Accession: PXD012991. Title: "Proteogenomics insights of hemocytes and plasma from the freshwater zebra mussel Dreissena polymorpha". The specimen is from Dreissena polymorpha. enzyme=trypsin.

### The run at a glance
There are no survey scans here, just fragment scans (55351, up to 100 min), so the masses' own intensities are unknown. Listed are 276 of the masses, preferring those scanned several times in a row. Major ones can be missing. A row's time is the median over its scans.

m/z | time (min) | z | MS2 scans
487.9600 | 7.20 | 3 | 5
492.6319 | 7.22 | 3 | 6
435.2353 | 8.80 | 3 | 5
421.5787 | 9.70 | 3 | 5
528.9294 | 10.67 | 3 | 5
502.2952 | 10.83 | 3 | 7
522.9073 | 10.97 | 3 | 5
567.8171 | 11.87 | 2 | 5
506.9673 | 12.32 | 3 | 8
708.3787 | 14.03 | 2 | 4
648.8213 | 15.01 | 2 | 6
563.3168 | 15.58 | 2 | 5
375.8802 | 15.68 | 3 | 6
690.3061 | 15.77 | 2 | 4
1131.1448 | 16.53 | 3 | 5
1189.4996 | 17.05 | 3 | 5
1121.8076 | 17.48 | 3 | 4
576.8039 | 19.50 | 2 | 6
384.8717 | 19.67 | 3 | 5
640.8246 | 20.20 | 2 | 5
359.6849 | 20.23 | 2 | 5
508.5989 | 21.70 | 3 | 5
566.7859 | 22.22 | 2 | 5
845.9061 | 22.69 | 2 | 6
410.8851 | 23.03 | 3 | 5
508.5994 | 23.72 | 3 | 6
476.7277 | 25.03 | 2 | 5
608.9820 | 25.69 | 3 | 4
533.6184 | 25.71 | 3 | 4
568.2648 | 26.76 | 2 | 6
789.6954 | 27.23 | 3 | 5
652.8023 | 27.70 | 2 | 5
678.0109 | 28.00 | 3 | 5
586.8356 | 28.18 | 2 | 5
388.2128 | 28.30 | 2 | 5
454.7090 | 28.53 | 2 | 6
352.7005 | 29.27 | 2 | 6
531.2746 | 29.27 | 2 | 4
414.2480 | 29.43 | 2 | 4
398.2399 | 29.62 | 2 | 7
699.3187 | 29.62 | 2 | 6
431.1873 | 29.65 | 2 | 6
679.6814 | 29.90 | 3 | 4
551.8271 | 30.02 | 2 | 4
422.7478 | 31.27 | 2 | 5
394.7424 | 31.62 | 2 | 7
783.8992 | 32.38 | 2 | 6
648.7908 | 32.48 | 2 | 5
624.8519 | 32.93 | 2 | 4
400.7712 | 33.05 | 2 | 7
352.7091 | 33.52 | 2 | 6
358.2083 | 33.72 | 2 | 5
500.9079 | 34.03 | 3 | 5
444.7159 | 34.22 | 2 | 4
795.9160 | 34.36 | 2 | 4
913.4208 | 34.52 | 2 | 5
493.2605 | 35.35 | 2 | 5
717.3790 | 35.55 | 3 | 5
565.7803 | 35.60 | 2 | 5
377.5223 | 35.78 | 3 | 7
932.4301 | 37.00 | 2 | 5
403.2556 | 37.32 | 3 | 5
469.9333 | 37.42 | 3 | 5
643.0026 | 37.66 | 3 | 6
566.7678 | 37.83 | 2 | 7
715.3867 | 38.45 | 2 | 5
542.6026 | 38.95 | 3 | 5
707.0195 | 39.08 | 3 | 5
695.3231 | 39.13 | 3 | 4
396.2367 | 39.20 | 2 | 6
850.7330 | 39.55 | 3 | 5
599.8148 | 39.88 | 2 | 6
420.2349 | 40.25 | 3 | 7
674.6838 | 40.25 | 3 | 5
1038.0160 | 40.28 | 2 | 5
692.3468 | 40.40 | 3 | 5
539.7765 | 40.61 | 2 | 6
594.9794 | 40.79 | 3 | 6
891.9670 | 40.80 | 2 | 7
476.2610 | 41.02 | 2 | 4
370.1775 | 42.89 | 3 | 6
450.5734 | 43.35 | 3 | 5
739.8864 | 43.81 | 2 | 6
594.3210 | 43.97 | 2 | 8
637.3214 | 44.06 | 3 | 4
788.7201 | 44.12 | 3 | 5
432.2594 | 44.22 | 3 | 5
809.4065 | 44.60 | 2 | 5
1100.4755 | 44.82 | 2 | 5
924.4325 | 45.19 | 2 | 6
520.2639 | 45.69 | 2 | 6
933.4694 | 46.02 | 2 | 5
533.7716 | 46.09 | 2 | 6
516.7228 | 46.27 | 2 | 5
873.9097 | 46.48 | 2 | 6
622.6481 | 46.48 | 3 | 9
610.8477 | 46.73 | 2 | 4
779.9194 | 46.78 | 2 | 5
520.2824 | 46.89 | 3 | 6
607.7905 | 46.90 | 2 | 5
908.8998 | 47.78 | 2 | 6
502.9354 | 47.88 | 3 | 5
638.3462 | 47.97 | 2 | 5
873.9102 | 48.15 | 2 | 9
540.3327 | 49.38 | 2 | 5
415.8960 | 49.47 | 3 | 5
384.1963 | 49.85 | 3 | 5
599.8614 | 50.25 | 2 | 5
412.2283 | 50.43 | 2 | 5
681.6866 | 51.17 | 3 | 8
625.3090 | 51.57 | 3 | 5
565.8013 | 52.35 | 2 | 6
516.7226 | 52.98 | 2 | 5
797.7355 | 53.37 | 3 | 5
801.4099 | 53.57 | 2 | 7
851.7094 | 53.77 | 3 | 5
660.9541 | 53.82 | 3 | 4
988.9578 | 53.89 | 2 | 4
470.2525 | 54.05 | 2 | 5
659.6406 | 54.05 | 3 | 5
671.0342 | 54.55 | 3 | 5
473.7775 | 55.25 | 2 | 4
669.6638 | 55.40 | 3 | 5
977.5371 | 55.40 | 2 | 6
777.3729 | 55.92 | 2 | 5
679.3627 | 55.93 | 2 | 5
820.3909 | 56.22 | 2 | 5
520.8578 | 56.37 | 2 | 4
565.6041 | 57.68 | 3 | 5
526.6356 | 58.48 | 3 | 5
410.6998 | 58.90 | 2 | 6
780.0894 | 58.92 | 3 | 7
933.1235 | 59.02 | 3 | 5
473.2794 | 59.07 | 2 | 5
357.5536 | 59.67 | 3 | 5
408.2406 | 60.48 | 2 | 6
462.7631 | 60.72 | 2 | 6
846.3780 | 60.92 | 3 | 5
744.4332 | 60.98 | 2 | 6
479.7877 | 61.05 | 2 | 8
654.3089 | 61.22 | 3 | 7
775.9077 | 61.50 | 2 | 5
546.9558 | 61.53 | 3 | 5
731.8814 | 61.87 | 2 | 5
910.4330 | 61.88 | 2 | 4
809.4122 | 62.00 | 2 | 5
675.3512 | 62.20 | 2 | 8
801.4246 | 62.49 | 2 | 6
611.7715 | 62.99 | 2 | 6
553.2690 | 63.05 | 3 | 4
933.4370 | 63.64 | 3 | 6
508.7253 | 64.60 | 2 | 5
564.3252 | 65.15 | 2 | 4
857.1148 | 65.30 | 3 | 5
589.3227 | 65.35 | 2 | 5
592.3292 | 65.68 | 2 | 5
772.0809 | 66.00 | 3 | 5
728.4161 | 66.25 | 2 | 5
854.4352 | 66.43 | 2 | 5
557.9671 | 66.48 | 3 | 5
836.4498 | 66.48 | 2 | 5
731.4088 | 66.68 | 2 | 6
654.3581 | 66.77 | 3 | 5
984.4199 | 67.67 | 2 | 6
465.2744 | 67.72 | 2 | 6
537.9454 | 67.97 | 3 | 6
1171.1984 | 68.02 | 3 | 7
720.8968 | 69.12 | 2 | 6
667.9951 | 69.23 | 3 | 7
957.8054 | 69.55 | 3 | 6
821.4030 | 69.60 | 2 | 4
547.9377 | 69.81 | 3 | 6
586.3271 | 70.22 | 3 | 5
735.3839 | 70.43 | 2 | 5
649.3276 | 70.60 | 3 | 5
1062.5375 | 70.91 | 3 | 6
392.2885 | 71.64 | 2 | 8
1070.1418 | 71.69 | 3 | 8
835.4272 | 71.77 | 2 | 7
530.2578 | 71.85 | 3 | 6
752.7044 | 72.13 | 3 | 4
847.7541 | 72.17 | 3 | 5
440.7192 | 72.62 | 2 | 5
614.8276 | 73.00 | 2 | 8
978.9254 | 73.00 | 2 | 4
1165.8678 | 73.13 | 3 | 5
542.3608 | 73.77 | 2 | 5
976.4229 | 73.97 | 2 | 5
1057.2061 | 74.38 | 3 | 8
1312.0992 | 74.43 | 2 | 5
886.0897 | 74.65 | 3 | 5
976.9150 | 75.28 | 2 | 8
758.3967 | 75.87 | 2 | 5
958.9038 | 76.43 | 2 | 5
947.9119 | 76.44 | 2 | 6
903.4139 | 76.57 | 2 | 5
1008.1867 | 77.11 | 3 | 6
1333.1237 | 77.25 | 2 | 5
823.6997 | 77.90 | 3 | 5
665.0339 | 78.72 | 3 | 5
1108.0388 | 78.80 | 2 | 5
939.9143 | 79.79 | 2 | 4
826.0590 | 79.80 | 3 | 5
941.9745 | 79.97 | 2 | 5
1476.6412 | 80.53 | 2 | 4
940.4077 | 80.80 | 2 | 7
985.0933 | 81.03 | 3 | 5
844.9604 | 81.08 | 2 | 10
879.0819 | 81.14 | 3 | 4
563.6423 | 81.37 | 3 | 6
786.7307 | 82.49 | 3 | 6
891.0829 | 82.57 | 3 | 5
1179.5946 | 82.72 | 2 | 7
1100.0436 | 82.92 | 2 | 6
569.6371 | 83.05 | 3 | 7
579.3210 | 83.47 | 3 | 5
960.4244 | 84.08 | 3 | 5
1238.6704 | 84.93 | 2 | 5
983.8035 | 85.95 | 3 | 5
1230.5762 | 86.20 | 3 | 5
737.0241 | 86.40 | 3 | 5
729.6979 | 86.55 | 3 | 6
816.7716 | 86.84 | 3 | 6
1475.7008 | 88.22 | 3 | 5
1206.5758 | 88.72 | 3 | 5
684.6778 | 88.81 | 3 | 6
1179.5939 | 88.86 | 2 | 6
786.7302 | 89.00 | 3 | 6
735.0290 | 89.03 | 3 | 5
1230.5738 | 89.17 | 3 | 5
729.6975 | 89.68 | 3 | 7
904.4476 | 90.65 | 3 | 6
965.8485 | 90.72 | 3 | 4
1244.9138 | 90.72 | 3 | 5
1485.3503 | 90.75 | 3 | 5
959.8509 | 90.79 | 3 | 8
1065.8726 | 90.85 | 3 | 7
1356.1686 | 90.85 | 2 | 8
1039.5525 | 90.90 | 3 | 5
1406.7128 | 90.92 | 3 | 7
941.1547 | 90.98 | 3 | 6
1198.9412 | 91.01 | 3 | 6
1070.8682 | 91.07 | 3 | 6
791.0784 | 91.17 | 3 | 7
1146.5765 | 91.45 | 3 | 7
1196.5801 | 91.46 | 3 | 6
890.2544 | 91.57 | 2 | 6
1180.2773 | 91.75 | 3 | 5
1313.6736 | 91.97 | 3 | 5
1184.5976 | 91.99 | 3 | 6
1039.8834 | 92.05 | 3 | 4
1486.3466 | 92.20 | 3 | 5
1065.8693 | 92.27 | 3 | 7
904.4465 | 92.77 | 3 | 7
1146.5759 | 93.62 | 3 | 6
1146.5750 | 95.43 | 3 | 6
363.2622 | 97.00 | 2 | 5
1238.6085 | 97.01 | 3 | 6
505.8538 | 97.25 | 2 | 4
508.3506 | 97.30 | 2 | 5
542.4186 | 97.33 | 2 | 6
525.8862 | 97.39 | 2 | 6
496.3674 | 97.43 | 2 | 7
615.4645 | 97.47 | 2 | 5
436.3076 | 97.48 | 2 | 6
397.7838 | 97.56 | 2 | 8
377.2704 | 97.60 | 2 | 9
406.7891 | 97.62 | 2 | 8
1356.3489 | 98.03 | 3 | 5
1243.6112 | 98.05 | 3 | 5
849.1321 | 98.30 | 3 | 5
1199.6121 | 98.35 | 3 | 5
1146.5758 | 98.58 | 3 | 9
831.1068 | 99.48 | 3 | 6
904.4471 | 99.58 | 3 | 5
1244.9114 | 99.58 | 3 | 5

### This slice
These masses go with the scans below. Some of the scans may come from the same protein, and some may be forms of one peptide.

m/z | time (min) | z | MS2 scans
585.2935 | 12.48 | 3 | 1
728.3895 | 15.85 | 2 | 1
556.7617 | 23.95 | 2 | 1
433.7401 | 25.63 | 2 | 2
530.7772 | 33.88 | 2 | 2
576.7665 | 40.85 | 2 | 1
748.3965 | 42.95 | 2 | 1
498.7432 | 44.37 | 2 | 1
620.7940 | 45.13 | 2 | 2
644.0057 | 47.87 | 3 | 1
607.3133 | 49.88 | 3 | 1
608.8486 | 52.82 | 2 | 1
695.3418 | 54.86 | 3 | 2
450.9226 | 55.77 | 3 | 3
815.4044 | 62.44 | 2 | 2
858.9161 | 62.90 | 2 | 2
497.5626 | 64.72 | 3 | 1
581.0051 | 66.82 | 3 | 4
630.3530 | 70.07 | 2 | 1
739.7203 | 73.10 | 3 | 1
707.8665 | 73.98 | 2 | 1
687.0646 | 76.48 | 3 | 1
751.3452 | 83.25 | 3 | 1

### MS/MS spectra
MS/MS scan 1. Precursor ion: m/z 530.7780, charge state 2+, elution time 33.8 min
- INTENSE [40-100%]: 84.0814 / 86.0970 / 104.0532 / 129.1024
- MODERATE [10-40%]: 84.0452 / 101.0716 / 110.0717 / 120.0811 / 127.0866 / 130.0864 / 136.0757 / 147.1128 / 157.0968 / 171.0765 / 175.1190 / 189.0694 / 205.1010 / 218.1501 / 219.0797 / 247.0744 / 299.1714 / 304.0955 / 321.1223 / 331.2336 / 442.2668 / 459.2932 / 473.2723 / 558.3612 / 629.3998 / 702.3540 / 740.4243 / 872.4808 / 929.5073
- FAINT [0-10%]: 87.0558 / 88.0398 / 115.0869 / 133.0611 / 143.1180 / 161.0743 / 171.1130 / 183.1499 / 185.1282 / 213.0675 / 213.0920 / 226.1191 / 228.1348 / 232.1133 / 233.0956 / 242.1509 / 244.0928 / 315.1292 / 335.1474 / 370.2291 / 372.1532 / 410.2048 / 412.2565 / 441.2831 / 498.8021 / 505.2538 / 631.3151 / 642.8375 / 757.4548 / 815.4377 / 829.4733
Proposed peptides:
  MGDQAVQLAK 99%
From: Propionyl-CoA carboxylase alpha chain, mitochondrial (DPMN_138067, A0A9D4JEA1)
Fragment matches: immonium M 104.0532, immonium L/I 86.0970, y1-H2O 129.1024, immonium K-NH3 84.0814, y1 147.1128, y6 629.3998, y2 218.1501, y9 929.5073, immonium Q 101.0716, y5 558.3612, b2 189.0694, y3 331.2336, y4 459.2932, y1-NH3 130.0864, immonium Q-NH3 84.0452, y4-NH3 442.2668, b3 304.0955, int QAV 299.1714, y7-NH3 740.4243, y8 872.4808, a2 161.0743, int VQ 228.1348, int AV-CO 143.1180, int DQ 244.0928, int GDQA 372.1532, int QL 242.1509, immonium D 88.0398, y4-H2O 441.2831, int AVQL 412.2565, int LA 185.1282, int AV 171.1130, y7 757.4548, int DQA 315.1292

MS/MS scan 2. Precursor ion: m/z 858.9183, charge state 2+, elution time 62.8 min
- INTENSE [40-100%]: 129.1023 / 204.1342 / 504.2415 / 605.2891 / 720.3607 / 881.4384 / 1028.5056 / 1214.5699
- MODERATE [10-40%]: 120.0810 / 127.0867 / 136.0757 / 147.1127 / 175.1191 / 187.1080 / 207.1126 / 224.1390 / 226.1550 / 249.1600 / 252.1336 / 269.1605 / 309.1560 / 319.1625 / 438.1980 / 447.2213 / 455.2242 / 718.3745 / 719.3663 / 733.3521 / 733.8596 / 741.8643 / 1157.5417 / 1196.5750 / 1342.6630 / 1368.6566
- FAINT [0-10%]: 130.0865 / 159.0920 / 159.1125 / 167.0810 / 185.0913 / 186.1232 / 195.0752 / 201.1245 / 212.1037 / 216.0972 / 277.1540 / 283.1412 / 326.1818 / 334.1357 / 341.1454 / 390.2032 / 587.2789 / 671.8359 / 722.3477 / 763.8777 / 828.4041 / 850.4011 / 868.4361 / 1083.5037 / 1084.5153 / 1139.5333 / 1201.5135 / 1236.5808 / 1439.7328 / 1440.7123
Proposed peptides: not identified

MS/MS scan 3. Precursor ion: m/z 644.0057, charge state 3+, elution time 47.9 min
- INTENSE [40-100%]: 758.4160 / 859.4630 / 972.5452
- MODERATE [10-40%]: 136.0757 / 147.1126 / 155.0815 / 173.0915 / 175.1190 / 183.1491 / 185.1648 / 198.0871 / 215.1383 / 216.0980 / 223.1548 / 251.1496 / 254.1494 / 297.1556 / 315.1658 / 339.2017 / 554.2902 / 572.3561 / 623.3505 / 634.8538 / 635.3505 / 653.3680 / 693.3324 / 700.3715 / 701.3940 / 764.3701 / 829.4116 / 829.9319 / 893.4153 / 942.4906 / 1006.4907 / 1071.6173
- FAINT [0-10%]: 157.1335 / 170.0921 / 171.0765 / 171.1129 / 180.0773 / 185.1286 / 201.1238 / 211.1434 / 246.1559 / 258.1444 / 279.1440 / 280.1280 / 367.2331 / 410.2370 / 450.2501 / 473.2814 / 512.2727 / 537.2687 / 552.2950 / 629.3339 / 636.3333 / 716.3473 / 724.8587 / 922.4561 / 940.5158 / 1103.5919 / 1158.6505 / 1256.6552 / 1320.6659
Proposed peptides:
  ATVPLQTNVIEAGADM[+15.9949]KR 99%
From: J domain-containing protein (DPMN_061589, A0A9D4C7B0)
Fragment matches: y1 175.1190, y8 893.4153, y8-CH4SO 829.4116, y9 1006.4907, y7 764.3701, y15^2 829.9319, y6 693.3324, b2-H2O 155.0815, y7-CH4SO 700.3715, b3-H2O 254.1494, b2 173.0915, y6-CH4SO 629.3339, y13^2 724.8587, y12-CH4SO 1256.6552, y3 450.2501, y12 1320.6659, y13-NH3^2 716.3473

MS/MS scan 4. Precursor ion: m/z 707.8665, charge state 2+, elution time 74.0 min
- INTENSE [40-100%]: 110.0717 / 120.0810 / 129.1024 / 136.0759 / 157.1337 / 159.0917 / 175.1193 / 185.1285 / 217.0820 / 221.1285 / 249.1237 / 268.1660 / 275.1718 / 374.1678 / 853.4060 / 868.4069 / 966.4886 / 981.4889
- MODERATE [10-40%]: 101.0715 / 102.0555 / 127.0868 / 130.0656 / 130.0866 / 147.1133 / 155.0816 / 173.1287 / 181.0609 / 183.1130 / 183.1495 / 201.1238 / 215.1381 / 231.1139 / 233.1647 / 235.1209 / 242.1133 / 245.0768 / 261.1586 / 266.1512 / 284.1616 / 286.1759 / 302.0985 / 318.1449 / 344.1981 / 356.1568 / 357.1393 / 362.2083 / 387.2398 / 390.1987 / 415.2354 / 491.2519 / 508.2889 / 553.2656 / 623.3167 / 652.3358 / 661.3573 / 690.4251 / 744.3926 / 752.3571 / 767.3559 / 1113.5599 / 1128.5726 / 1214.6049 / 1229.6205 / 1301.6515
Proposed peptides:
  ALTFITDVYDGAK selected as M+1 90%
From: Uncharacterized protein (DPMN_139111, A0A9D4G540)
Fragment matches: y8 868.4069, immonium F 120.0810, int TF-CO 221.1285, immonium Y 136.0759, a2 157.1337, b2 185.1285, int TF 249.1237, y1-H2O 129.1024, y9 981.4889, b3-H2O 268.1660, int TD 217.0820, y3 275.1718, b3 286.1759, y4 390.1987, y10 1128.5726, y5 553.2656, y1 147.1133, y7 767.3559, y6 652.3358, int FI-CO 233.1647, y1-NH3 130.0866, b4-H2O 415.2354, int LTF-H2O 344.1981, int LT 215.1381, y2-NH3 201.1238, int LTF 362.2083, y11 1229.6205, y9^2 491.2519, int FI 261.1586, b7-H2O 744.3926, int TF-H2O 231.1139

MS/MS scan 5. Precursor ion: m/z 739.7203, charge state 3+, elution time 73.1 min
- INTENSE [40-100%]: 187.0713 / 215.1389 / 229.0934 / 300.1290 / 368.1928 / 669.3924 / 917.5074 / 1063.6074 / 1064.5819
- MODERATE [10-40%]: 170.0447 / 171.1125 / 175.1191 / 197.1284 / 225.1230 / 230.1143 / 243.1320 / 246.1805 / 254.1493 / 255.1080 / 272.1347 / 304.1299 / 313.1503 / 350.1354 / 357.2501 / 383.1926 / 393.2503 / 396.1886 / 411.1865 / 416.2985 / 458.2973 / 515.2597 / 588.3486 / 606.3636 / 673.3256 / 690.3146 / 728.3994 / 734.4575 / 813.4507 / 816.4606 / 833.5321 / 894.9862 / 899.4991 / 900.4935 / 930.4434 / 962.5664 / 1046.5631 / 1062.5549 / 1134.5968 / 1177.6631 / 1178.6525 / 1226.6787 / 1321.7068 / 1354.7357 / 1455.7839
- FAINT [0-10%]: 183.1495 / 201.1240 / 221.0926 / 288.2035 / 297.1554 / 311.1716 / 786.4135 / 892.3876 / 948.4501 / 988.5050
Proposed peptides:
  ELGEYGLTQYTEVKNVFVK 99%
From: Omega-crystallin (DPMN_143512, A0A9D4GGH5)
Fragment matches: a2 215.1389, y9 1063.6074, y3^2 197.1284, b2-H2O 225.1230, y10 1226.6787, y12^2 728.3994, y14^2 813.4507, y3 393.2503, b4-H2O 411.1865, y2 246.1805, y7 833.5321, y5 606.3636, y15^2 894.9862, b2 243.1320, y8 962.5664, y6 734.4575, y12 1455.7839, y11 1354.7357, int GEY 350.1354
Probable second peptide in the scan: GGNAIFTFPNTPIK (2+), giving b3 229.0934, b4 300.1290, y3 357.2501, y4 458.2973, y6 669.3924, y7 816.4606, y8 917.5074, y9 1064.5819, y10 1177.6631

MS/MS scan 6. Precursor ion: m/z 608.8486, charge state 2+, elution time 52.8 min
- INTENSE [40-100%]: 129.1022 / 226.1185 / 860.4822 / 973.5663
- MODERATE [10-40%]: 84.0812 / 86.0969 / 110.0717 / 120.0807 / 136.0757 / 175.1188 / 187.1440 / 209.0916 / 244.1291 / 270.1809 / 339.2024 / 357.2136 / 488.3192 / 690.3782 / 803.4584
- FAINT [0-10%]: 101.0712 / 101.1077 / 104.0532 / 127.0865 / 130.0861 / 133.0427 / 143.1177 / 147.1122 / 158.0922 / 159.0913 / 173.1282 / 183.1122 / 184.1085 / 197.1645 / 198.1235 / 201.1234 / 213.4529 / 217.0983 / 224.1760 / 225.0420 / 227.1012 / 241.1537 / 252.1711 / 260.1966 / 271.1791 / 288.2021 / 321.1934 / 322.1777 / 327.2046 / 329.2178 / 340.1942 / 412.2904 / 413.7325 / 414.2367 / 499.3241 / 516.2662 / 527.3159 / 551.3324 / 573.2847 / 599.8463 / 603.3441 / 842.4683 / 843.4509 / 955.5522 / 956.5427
Proposed peptides:
  DKLGISDSLIR 99%
From: cystathionine gamma-lyase (DPMN_174791, A0A9D4E7T7)
Fragment matches: y8 860.4822, y9 973.5663, b2-H2O 226.1185, y6 690.3782, immonium K-NH3 84.0812, b2 244.1291, y4 488.3192, immonium L/I 86.0969, y1 175.1188, b3-H2O 339.2024, b3 357.2136, y7 803.4584, b4 414.2367, y5 603.3441, a3 329.2178, y10^2 551.3324, int IS 201.1234, y2-NH3 271.1791, b2-NH3 227.1012, y1-NH3 158.0922, a5 499.3241, y2 288.2021, y8-H2O 842.4683, int KLGI 412.2904, b5 527.3159, int IS-H2O 183.1122, y9-NH3 956.5427, y9-H2O 955.5522, immonium K 101.1077, prec-H2O^2 599.8463, int IS-CO 173.1282, y8-NH3 843.4509

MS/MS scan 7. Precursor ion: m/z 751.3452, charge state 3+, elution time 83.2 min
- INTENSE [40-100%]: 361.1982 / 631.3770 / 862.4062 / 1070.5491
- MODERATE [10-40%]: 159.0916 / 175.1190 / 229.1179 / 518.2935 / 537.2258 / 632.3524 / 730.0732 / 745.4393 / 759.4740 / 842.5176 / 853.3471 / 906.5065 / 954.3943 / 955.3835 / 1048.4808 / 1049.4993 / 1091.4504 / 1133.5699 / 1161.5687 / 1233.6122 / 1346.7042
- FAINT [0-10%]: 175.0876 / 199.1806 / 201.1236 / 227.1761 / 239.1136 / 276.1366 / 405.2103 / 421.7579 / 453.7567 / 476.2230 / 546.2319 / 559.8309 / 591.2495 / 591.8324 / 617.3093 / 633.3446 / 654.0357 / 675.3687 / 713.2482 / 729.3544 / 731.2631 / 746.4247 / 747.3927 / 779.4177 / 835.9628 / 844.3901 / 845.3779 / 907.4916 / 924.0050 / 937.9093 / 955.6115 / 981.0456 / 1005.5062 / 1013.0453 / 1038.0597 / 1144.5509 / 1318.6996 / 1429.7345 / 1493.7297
Proposed peptides:
  QRDLFSDWLHTFDDDWR 99%
From: SHSP domain-containing protein (DPMN_089062, A0A9D4KV85)
Fragment matches: y2 361.1982, b7 862.4062, y7 954.3943, b9 1161.5687, immonium W 159.0916, y1 175.1190, b8 1048.4808, y8 1091.4504, y6 853.3471, a9 1133.5699, y8-H2O^2 537.2258, int DL 229.1179, int DL-CO 201.1236, y4 591.2495, y3 476.2230, b7-NH3 845.3779, int HT 239.1136, y8^2 546.2319, b9-NH3 1144.5509, b15-NH3^2 937.9093, b7-H2O 844.3901

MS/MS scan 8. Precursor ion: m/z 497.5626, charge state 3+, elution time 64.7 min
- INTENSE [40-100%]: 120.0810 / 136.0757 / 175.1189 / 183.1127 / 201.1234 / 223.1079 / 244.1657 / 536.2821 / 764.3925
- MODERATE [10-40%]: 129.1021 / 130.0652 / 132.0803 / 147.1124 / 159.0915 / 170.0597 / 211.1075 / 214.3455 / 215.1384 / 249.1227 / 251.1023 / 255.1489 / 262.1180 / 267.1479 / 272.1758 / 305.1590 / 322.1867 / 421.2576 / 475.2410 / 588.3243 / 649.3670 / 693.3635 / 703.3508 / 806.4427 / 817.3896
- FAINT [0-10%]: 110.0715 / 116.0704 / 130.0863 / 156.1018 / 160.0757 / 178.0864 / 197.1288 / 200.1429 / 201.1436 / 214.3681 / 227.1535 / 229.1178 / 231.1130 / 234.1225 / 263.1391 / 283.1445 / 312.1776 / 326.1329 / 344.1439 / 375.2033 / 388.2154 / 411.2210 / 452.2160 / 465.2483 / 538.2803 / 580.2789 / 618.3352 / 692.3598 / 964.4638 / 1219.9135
Proposed peptides:
  SYEFFNDLYHR 99%
From: J domain-containing protein (DPMN_061589, A0A9D4C7B0)
Fragment matches: a2 223.1079, immonium F 120.0810, y1 175.1189, immonium Y 136.0757, y6 817.3896, b2 251.1023, y3 475.2410, y4 588.3243, y5 703.3508, immonium H 110.0715, y7 964.4638, y2 312.1776

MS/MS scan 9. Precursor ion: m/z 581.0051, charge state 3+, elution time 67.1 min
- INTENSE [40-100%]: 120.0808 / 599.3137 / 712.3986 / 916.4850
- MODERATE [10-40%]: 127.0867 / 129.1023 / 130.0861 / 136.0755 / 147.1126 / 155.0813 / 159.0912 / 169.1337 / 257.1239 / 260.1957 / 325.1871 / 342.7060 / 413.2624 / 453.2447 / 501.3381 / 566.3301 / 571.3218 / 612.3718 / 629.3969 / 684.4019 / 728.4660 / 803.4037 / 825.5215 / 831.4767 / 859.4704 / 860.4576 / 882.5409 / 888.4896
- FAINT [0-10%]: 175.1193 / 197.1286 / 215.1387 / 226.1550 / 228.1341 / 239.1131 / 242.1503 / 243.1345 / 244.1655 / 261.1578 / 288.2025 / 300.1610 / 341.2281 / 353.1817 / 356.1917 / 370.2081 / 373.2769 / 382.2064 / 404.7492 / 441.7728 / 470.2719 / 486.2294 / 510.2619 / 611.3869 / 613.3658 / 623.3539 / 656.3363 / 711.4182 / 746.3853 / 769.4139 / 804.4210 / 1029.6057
Proposed peptides:
  IAREEIFGPVQQIIK 99%
From: Omega-crystallin (DPMN_143512, A0A9D4GGH5)
Fragment matches: immonium F 120.0808, b5 599.3137, b6 712.3986, b8 916.4850, y7^2 413.2624, y8 882.5409, y7 825.5215, y5 629.3969, y6 728.4660, b7 859.4704, y1 147.1126, y1-H2O 129.1023, a5 571.3218, int PV-CO 169.1337, a7 831.4767, int GP 155.0813, b4-NH3 453.2447, int PVQQI 566.3301, int PVQ 325.1871, a8 888.4896, y5-NH3 612.3718, a6 684.4019, y1-NH3 130.0861, int GP-CO 127.0867, int QQ 257.1239, y4 501.3381, y2 260.1957, int PV 197.1286, b4 470.2719, int VQQ 356.1917, int QQI 370.2081, int AREE 486.2294, y9 1029.6057, y3 373.2769, b3 341.2281, int GPVQ 382.2064, y8^2 441.7728, int EI-CO 215.1387, int QI 242.1503, y7-NH3^2 404.7492, int EI 243.1345, int IF 261.1578, int VQ 228.1341, b5^2 300.1610

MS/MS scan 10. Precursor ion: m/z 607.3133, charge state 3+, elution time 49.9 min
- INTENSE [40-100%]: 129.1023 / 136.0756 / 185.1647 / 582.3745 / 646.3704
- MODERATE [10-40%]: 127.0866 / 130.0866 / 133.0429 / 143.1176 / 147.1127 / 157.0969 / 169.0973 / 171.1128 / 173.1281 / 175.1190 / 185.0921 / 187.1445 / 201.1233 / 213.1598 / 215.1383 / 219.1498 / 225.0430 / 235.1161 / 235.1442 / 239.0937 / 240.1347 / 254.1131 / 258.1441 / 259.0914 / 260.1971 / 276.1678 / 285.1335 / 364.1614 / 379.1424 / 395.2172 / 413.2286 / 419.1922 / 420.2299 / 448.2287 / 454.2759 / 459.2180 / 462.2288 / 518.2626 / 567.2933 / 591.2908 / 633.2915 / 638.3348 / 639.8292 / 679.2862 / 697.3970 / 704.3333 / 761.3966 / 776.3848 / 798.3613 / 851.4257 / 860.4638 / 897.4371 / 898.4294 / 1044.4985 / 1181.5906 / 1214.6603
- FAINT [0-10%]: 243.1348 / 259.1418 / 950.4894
Proposed peptides:
  VLEEAPSSFVDPVM[+15.9949]RK 90%
From: Propionyl-CoA carboxylase alpha chain, mitochondrial (DPMN_138067, A0A9D4JEA1)
Fragment matches: a2 185.1647, y1-H2O 129.1023, y5 646.3704, y5-CH4SO 582.3745, y1 147.1127, y11^2 639.8292, b2 213.1598, y6 761.3966, y1-NH3 130.0866, int PSSFVD 633.2915, y10 1181.5906, y6-CH4SO 697.3970, y7 860.4638, int PSSFV 518.2626, int PSSF 419.1922

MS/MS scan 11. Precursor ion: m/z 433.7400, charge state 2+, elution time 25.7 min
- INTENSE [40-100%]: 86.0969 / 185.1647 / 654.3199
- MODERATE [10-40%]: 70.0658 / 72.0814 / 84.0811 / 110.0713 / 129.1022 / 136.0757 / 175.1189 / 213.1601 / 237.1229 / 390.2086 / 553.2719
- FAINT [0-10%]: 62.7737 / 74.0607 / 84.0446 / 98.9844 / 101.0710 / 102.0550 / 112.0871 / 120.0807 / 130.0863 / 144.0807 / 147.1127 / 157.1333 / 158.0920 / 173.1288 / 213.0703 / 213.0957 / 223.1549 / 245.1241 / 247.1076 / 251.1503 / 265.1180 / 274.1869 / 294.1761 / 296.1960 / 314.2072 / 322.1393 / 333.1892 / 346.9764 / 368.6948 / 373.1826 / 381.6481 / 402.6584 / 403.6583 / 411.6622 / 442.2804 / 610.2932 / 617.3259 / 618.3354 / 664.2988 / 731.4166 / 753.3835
Proposed peptides:
  LVTYGASR 99%
From: Propionyl-CoA carboxylase alpha chain, mitochondrial (DPMN_138067, A0A9D4JEA1)
Fragment matches: immonium L/I 86.0969, a2 185.1647, y6 654.3199, immonium V 72.0814, y4 390.2086, b2 213.1601, int TY-CO 237.1229, y5 553.2719, y1 175.1189, immonium Y 136.0757, immonium T 74.0607, y2-NH3 245.1241, y4-NH3 373.1826, int TY 265.1180, y1-NH3 158.0920, int TYG 322.1393, b3 314.2072, immonium R-NH3 112.0871, y7 753.3835, int TY-H2O 247.1076, b3-H2O 296.1960, y3 333.1892

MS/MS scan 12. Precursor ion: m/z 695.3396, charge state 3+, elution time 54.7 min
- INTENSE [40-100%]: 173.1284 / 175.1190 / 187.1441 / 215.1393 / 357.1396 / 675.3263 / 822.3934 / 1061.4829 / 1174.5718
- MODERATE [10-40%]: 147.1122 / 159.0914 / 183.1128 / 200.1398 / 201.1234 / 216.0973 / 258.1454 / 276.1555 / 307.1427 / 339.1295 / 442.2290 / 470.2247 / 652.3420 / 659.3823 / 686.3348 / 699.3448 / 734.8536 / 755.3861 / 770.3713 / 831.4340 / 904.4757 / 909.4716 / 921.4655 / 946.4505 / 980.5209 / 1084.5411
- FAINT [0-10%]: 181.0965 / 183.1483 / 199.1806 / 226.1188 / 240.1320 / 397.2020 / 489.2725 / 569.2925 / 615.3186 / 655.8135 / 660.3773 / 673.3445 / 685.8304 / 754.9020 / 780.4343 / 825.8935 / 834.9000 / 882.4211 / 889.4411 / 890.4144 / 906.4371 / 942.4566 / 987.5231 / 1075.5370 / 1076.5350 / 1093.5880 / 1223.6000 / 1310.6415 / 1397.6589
Proposed peptides:
  LSSQEAASSFGDDRMLIEK 99%
From: Propionyl-CoA carboxylase alpha chain, mitochondrial (DPMN_138067, A0A9D4JEA1)
Fragment matches: a2 173.1284, b2 201.1234, y1 147.1122, y14^2 770.3713, y2-H2O 258.1454, y7 904.4757, y2 276.1555, b2-H2O 183.1128, y13^2 734.8536, y12^2 699.3448, y10 1223.6000, y11 1310.6415, y15^2 834.9000, y9 1076.5350, y12 1397.6589, y16-NH3^2 890.4144, y17^2 942.4566, y15-H2O^2 825.8935, y11^2 655.8135

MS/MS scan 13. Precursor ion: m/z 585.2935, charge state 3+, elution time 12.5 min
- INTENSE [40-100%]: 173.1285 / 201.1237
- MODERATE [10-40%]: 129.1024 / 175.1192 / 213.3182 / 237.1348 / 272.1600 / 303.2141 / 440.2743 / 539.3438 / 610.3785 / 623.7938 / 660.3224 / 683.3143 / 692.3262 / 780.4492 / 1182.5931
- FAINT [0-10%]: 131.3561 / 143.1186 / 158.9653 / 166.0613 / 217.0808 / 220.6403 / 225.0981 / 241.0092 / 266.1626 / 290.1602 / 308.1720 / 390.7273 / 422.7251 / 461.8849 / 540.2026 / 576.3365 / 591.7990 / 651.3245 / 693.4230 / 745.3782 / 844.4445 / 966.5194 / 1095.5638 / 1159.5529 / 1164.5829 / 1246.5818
Proposed peptides:
  TVAVHSEADSM[+15.9949]AVHKR 99%
From: Propionyl-CoA carboxylase alpha chain, mitochondrial (DPMN_138067, A0A9D4JEA1)
Fragment matches: a2 173.1285, b2 201.1237, b3 272.1600, y3 440.2743, y1 175.1192, y12-CH4SO^2 660.3224, y5 610.3785, y11-CH4SO 1182.5931, y12^2 692.3262, y4 539.3438, y2 303.2141, y12-H2O^2 683.3143, y7-CH4SO 780.4492, int VH 237.1348, y11^2 623.7938, y7-CH4SO^2 390.7273, int HS 225.0981, int AVH 308.1720, y10 1159.5529, y3^2 220.6403, y7 844.4445, int HK 266.1626, y7^2 422.7251, y11-CH4SO^2 591.7990, y11 1246.5818, int SE 217.0808

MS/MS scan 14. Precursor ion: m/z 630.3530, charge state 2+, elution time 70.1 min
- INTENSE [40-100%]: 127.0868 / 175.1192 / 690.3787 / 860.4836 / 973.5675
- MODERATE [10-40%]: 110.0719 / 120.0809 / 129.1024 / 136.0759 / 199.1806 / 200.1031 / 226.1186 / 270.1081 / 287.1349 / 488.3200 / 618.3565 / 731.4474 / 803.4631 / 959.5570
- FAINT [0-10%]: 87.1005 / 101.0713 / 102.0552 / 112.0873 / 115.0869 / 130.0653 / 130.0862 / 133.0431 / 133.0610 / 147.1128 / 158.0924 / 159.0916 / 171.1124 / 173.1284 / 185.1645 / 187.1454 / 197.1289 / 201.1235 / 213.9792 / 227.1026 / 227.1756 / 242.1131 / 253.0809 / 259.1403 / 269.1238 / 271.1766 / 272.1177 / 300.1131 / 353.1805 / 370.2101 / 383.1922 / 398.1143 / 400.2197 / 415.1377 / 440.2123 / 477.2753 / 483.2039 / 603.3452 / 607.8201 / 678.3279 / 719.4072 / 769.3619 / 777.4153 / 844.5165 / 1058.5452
Against scan 6, the neutral mass is about 43.01 Da heavier. Recurring here: that scan's y1, y4, y5, y6, y7, y8 and y9. Moved by the same mass: that scan's b2 to 287.1349, b3 to 400.2197.
Proposed peptides:
  DK[+43.0058]LGISDSLIR 75%
  [+43.0058]-DKLGISDSLIR 10%
From: cystathionine gamma-lyase (DPMN_174791, A0A9D4E7T7)
Fragment matches (best match): y8 860.4836, y9 973.5675, y6 690.3787, y1 175.1192, b2-NH3 270.1081, b2 287.1349, y4 488.3200, int LI-CO 199.1806, y7 803.4631, b3-NH3 383.1922, b3 400.2197, y1-NH3 158.0924, y2-NH3 271.1766, y5 603.3452, a2 259.1403, int IS-CO 173.1284, int IS 201.1235, immonium R-NH3 112.0873, b4-NH3 440.2123, int LG 171.1124, int LI 227.1756, b2-H2O 269.1238

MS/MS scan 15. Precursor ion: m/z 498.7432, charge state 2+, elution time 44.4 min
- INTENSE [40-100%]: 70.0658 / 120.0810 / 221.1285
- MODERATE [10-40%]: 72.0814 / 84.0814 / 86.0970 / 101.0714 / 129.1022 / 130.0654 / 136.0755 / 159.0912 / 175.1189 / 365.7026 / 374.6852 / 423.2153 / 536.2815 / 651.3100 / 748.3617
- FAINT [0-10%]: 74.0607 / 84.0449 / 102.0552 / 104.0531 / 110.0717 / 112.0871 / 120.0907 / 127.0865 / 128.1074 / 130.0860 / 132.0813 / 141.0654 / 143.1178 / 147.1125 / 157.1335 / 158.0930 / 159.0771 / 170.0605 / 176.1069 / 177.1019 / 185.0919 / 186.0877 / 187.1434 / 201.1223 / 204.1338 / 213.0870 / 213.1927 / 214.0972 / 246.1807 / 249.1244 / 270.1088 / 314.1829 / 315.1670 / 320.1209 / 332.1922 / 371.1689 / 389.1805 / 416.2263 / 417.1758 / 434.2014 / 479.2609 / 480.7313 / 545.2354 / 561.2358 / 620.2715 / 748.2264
Proposed peptides:
  TFPDGFQGK 99%
From: Propionyl-CoA carboxylase alpha chain, mitochondrial (DPMN_138067, A0A9D4JEA1)
Fragment matches: a2 221.1285, immonium F 120.0810, immonium P 70.0658, y7 748.3617, y7^2 374.6852, y1-H2O 129.1022, y6 651.3100, immonium K-NH3 84.0814, y5 536.2815, immonium Q 101.0714, y1 147.1125, b2 249.1244, y2 204.1338, a1 74.0607, int PDG 270.1088, y3-NH3 315.1670, int PD-CO 185.0919, immonium Q-NH3 84.0449, y1-NH3 130.0860, int PD 213.0870, y3 332.1922, int QG 186.0877, int PDGFQ 545.2354, int FPDG 417.1758, int QG-CO 158.0930, int DGF 320.1209, y3-H2O 314.1829, y4 479.2609

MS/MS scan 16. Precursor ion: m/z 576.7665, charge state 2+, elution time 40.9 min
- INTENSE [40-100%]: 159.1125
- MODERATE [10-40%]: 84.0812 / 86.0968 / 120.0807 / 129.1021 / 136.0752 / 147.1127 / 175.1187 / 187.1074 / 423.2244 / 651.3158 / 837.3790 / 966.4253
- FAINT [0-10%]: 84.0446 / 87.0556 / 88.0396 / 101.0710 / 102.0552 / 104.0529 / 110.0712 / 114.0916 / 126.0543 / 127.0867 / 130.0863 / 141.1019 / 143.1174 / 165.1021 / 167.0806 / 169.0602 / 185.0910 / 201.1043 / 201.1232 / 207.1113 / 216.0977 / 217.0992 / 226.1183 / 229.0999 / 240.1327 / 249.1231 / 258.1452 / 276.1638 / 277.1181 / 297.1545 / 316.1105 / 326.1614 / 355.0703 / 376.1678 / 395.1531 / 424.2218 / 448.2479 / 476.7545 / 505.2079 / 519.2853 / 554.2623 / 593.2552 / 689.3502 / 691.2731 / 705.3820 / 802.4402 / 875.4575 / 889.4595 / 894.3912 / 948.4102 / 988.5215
Proposed peptides:
  SVEGEPMFEK 99%
From: Propionyl-CoA carboxylase alpha chain, mitochondrial (DPMN_138067, A0A9D4JEA1)
Fragment matches: a2 159.1125, immonium F 120.0807, y1-H2O 129.1021, y5 651.3158, b2 187.1074, immonium K-NH3 84.0812, y8 966.4253, y7 837.3790, y3 423.2244, y1 147.1127, immonium E 102.0552, int FE 277.1181, int EPMF 505.2079, int PM 229.0999, y1-NH3 130.0863, immonium E-H2O 84.0446, int FE-CO 249.1231, int PMF 376.1678, y2-H2O 258.1452, y5^2 326.1614, immonium M 104.0529, y8-H2O 948.4102, y4 554.2623, int PM-CO 201.1043, int EGE 316.1105

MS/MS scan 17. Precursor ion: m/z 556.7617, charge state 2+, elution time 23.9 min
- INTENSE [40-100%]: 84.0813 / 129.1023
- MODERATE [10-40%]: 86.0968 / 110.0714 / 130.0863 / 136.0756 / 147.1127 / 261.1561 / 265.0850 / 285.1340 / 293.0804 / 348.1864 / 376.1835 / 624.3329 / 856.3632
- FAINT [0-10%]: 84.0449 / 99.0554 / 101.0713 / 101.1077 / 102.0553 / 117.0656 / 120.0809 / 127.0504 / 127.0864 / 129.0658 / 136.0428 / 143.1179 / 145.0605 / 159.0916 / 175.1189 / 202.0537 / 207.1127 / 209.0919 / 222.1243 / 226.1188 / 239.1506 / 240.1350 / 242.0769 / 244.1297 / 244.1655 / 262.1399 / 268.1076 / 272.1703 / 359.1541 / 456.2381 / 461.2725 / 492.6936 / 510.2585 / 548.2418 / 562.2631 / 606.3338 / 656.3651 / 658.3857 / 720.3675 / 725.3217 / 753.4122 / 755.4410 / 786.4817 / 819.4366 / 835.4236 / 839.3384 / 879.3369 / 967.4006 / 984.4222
Proposed peptides:
  KQMYWNDK 99%
From: Propionyl-CoA carboxylase alpha chain, mitochondrial (DPMN_138067, A0A9D4JEA1)
Fragment matches: immonium K-NH3 84.0813, y1-H2O 129.1023, y1 147.1127, y1-NH3 130.0863, y6 856.3632, immonium Y 136.0756, y3 376.1835, immonium W 159.0916, b2-NH3 240.1350, y4 562.2631, y7-NH3 967.4006, immonium Q-NH3 84.0449, y5 725.3217, y2 262.1399, immonium Q 101.0713, a1 101.1077, y3-NH3 359.1541, prec-NH3^2 548.2418, y2-H2O 244.1297, b2-H2O 239.1506, y7 984.4222, y6-NH3 839.3384

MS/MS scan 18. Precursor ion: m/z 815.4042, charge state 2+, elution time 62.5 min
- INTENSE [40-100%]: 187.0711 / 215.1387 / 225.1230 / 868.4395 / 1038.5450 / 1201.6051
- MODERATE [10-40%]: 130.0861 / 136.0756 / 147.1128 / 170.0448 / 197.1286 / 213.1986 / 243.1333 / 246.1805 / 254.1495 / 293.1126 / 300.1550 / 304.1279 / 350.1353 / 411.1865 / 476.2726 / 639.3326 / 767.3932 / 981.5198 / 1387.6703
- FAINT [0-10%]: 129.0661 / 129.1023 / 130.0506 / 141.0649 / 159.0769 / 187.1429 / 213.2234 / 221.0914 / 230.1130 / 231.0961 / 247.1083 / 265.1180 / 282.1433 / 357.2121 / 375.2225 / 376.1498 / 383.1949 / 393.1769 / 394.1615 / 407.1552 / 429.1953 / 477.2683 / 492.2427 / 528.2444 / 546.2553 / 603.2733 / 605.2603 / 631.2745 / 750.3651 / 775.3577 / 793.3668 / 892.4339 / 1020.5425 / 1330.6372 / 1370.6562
Against scan 5, the neutral mass is about 587.35 Da lighter. The peaks in common include scan 5's b2 and y2. Moved by the same mass: scan 5's y6 to 147.1128 (y1 here), y8 to 375.2225 (y3 here), y9 to 476.2726 (y4 here), y10 to 639.3326 (y5 here), y11 to 767.3932 (y6 here).
Proposed peptides:
  ELGEYGLTQYTEVK 99%
From: Omega-crystallin (DPMN_143512, A0A9D4GGH5)
Fragment matches: a2 215.1387, int GE 187.0711, y9 1038.5450, y7 868.4395, y10 1201.6051, b2-H2O 225.1230, immonium Y 136.0756, y5 639.3326, y12 1387.6703, y4 476.2726, b2 243.1333, y2 246.1805, int GEY 350.1353, b3 300.1550, y8 981.5198, y6 767.3932, y1 147.1128, b4-H2O 411.1865, y1-NH3 130.0861, int EY 293.1126, b4 429.1953, int TQ 230.1130, int YT 265.1180, y1-H2O 129.1023, y6-NH3 750.3651, y3 375.2225, int GE-CO 159.0769, b6-H2O 631.2745, int YTE 394.1615, y11 1330.6372, int YT-H2O 247.1083, int GEYG 407.1552, y3-H2O 357.2121, int TE 231.0961, y9-H2O 1020.5425, b3-H2O 282.1433, int YG 221.0914, int TQY 393.1769, int YTE-H2O 376.1498

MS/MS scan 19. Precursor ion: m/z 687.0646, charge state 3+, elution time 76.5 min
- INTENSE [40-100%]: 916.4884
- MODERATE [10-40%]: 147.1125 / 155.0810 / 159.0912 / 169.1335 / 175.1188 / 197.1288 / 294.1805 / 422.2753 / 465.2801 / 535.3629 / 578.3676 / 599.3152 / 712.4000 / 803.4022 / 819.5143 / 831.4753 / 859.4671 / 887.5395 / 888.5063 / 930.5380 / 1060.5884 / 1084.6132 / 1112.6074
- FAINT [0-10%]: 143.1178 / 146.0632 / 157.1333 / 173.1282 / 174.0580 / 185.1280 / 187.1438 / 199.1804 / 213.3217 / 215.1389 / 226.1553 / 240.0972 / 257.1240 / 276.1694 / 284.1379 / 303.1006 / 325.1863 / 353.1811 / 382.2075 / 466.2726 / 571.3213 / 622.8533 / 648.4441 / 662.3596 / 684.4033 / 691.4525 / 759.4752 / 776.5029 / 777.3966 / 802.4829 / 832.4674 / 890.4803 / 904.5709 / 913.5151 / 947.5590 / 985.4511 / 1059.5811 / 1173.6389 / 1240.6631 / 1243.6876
Relative to scan 9, this peptide measures about 318.18 Da heavier. The peaks in common include that scan's b5, b6, b7, b8 and y1. Shifted by that mass: scan 9's y2 to 578.3676 (y4 here), y3 to 691.4525 (y5 here), y4 to 819.5143 (y6 here), y5 to 947.5590 (y7 here).
Proposed peptides:
  IAREEIFGPVQQIIK[+43.0058]FK 90%
From: Omega-crystallin (DPMN_143512, A0A9D4GGH5)
Fragment matches: b8 916.4884, b7 859.4671, b5 599.3152, b6 712.4000, int PV-CO 169.1335, a10 1084.6132, y3 465.2801, b10 1112.6074, y2 294.1805, y4 578.3676, a7 831.4753, int PV 197.1288, int GP 155.0810, y1 147.1125, y7-NH3 930.5380, y6 819.5143, y5 691.4525, int PVQ 325.1863, y7 947.5590, int QQ 257.1240, y6-NH3 802.4829, int GPVQ 382.2075, a2 157.1333, a6 684.4033, b11 1240.6631, a5 571.3213, b2 185.1280, y2-H2O 276.1694

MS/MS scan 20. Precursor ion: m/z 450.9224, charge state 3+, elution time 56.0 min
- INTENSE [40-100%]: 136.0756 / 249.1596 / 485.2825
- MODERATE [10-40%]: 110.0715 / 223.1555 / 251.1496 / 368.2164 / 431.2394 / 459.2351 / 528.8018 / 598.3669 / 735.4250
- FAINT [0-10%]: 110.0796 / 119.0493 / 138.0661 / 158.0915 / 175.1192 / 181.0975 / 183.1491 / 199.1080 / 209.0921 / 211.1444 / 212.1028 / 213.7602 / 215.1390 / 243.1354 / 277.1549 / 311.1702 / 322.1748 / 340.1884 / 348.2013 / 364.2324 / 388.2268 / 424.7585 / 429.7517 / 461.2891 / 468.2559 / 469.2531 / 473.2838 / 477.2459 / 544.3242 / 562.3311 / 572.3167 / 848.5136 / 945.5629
Proposed peptides:
  YIEPLHIPNVR 99%
From: Propionyl-CoA carboxylase alpha chain, mitochondrial (DPMN_138067, A0A9D4JEA1)
Fragment matches: immonium Y 136.0756, y4 485.2825, a2 249.1596, immonium H 110.0715, y5 598.3669, y6 735.4250, y9-H2O^2 528.8018, y6^2 368.2164, int LH-CO 223.1555, int LH 251.1496, y8^2 473.2838, y1 175.1192, y4-NH3 468.2559, y7 848.5136, int PLH 348.2013, b2 277.1549, y8 945.5629, int PL-CO 183.1491, int IE-CO 215.1390, y7^2 424.7585, int PN 212.1028, int IE 243.1354, int EPLH 477.2459, int PNV 311.1702, int PL 211.1444, y3 388.2268, int LHI 364.2324, int IEP 340.1884, int PLHI 461.2891, int IEP-H2O 322.1748, y1-NH3 158.0915

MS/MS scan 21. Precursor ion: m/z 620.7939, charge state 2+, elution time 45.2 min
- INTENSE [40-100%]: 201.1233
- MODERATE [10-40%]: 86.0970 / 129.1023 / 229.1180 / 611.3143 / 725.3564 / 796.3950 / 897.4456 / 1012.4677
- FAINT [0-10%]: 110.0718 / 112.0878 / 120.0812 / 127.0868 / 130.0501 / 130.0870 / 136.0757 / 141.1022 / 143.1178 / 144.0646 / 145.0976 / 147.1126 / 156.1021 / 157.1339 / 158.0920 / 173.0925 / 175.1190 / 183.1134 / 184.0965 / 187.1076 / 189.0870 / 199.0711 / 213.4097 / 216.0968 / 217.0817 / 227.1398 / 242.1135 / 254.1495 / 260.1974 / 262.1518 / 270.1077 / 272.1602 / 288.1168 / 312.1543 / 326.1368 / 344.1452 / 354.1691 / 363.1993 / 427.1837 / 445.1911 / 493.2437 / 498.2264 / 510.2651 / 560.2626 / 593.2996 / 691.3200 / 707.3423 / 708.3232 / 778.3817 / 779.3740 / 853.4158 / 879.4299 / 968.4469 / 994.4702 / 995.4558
Proposed peptides:
  DLDTANTFTSR 99%
From: Omega-crystallin (DPMN_143512, A0A9D4GGH5)
Fragment matches: a2 201.1233, y9 1012.4677, y6 725.3564, b2 229.1180, y8 897.4456, immonium L/I 86.0970, y7 796.3950, y5 611.3143, int DT 217.0817, y1 175.1190, b3 344.1452, y4 510.2651, immonium F 120.0812, y3 363.1993, int TS 189.0870, y6-H2O 707.3423, b4-H2O 427.1837, y2 262.1518, int DT-H2O 199.0711, y8-H2O 879.4299, int DTA-H2O 270.1077, y7-H2O 778.3817, y7-NH3 779.3740, y1-NH3 158.0920, int TA 173.0925, int TA-CO 145.0976, b3-H2O 326.1368, int NT 216.0968, int DTA 288.1168, b4 445.1911, immonium R-NH3 112.0878, y5-H2O 593.2996, y4-NH3 493.2437

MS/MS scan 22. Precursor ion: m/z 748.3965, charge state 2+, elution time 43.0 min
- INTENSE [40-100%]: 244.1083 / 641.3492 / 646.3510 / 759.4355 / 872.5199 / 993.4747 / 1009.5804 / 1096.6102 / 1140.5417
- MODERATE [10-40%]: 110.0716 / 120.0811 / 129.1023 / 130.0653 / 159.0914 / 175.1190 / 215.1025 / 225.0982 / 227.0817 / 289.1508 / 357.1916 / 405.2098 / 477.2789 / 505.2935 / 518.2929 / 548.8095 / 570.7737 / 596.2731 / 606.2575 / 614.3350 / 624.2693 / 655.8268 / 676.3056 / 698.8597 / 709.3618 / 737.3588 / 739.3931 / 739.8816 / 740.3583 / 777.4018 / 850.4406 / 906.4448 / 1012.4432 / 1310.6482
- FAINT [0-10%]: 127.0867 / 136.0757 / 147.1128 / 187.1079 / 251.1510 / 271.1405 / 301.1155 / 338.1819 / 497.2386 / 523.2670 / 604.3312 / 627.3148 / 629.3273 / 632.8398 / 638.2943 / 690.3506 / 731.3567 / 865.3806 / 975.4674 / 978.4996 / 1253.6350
Proposed peptides:
  VDGQSHLIQLTER 99%
From: Propionyl-CoA carboxylase alpha chain, mitochondrial (DPMN_138067, A0A9D4JEA1)
Fragment matches: y6 759.4355, y7 872.5199, y5 646.3510, y9 1096.6102, y11^2 641.3492, y8 1009.5804, y1 175.1190, immonium H 110.0716, b7 737.3588, y8^2 505.2935, y4 518.2929, y12^2 698.8597, b6 624.2693, y3 405.2098, prec-NH3^2 739.8816, y9^2 548.8095, b2 215.1025, int SH 225.0982, a7 709.3618, prec-H2O^2 739.3931, b6-H2O 606.2575, b8 850.4406, int HL 251.1510, int SHL 338.1819, y11-NH3^2 632.8398, a2 187.1079, y5-NH3 629.3273, b9 978.4996, int DGQ 301.1155, y12-NH3^2 690.3506
Probable second peptide in the scan: WGLFSEYHSSRK (2+), giving y1 147.1128, b2 244.1083, b3 357.1916, y4 477.2789, y5 614.3350, y6 777.4018, y7 906.4448, y8 993.4747, y9 1140.5417, y10 1253.6350, y11 1310.6482

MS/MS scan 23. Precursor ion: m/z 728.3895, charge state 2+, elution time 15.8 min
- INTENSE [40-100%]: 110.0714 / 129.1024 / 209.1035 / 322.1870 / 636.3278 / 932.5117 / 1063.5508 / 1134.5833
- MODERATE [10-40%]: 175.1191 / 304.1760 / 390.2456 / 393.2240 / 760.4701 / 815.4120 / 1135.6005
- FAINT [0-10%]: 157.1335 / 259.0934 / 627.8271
Proposed peptides:
  AIHAMGDKIESKR 99%
From: Propionyl-CoA carboxylase alpha chain, mitochondrial (DPMN_138067, A0A9D4JEA1)
Fragment matches: y11^2 636.3278, immonium H 110.0714, b3 322.1870, y9 1063.5508, y10 1134.5833, y8 932.5117, int HA 209.1035, b4 393.2240, y6 760.4701, y1 175.1191, b3-H2O 304.1760, y3 390.2456, a2 157.1335

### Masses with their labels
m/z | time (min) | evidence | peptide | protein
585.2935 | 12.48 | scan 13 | TVAVHSEADSM[+15.9949]AVHKR | Propionyl-CoA carboxylase alpha chain, mitochondrial (A0A9D4JEA1)
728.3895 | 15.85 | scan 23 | AIHAMGDKIESKR | Propionyl-CoA carboxylase alpha chain, mitochondrial (A0A9D4JEA1)
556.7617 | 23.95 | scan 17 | KQMYWNDK | Propionyl-CoA carboxylase alpha chain, mitochondrial (A0A9D4JEA1)
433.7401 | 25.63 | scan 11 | LVTYGASR | Propionyl-CoA carboxylase alpha chain, mitochondrial (A0A9D4JEA1)
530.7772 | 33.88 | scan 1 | MGDQAVQLAK | Propionyl-CoA carboxylase alpha chain, mitochondrial (A0A9D4JEA1)
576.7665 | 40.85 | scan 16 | SVEGEPMFEK | Propionyl-CoA carboxylase alpha chain, mitochondrial (A0A9D4JEA1)
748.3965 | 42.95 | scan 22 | VDGQSHLIQLTER | Propionyl-CoA carboxylase alpha chain, mitochondrial (A0A9D4JEA1)
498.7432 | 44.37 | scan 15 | TFPDGFQGK | Propionyl-CoA carboxylase alpha chain, mitochondrial (A0A9D4JEA1)
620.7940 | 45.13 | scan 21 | DLDTANTFTSR | Omega-crystallin (A0A9D4GGH5)
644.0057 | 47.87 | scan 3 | ATVPLQTNVIEAGADM[+15.9949]KR | J domain-containing protein (A0A9D4C7B0)
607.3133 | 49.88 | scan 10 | VLEEAPSSFVDPVM[+15.9949]RK | Propionyl-CoA carboxylase alpha chain, mitochondrial (A0A9D4JEA1)
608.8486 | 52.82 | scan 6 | DKLGISDSLIR | cystathionine gamma-lyase (A0A9D4E7T7)
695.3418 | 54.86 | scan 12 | LSSQEAASSFGDDRMLIEK | Propionyl-CoA carboxylase alpha chain, mitochondrial (A0A9D4JEA1)
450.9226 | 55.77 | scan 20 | YIEPLHIPNVR | Propionyl-CoA carboxylase alpha chain, mitochondrial (A0A9D4JEA1)
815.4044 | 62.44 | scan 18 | ELGEYGLTQYTEVK | Omega-crystallin (A0A9D4GGH5)
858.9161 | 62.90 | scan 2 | unlabelled | -
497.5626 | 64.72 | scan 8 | SYEFFNDLYHR | J domain-containing protein (A0A9D4C7B0)
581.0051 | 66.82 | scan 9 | IAREEIFGPVQQIIK | Omega-crystallin (A0A9D4GGH5)
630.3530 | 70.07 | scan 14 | DK[+43.0058]LGISDSLIR (site uncertain) | cystathionine gamma-lyase (A0A9D4E7T7)
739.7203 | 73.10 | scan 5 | ELGEYGLTQYTEVKNVFVK | Omega-crystallin (A0A9D4GGH5)
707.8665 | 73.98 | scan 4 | ALTFITDVYDGAK selected as M+1 | Uncharacterized protein (A0A9D4G540)
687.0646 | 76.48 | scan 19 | IAREEIFGPVQQIIK[+43.0058]FK | Omega-crystallin (A0A9D4GGH5)
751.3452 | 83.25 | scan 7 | QRDLFSDWLHTFDDDWR | SHSP domain-containing protein (A0A9D4KV85)

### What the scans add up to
- Scans 1, 10, 11, 12, 13, 15, 16, 17, 20, 22 and 23: 11 peptides of Propionyl-CoA carboxylase alpha chain, mitochondrial (DPMN_138067, A0A9D4JEA1). These scans cover residues 19-36, 60-75, 141-153, 215-233, 270-285, 287-296, 391-401, 423-430, 478-486 and 578-590 of its 699 residues.
- Scans 3 and 8: 2 peptides of J domain-containing protein (DPMN_061589, A0A9D4C7B0). These scans cover residues 904-914 and 1007-1024 of its 1500 residues.
- Scans 5, 9, 18, 19 and 21: 5 peptides of Omega-crystallin (DPMN_143512, A0A9D4GGH5). These scans cover residues 391-407, 431-441 and 472-490 of its 495 residues.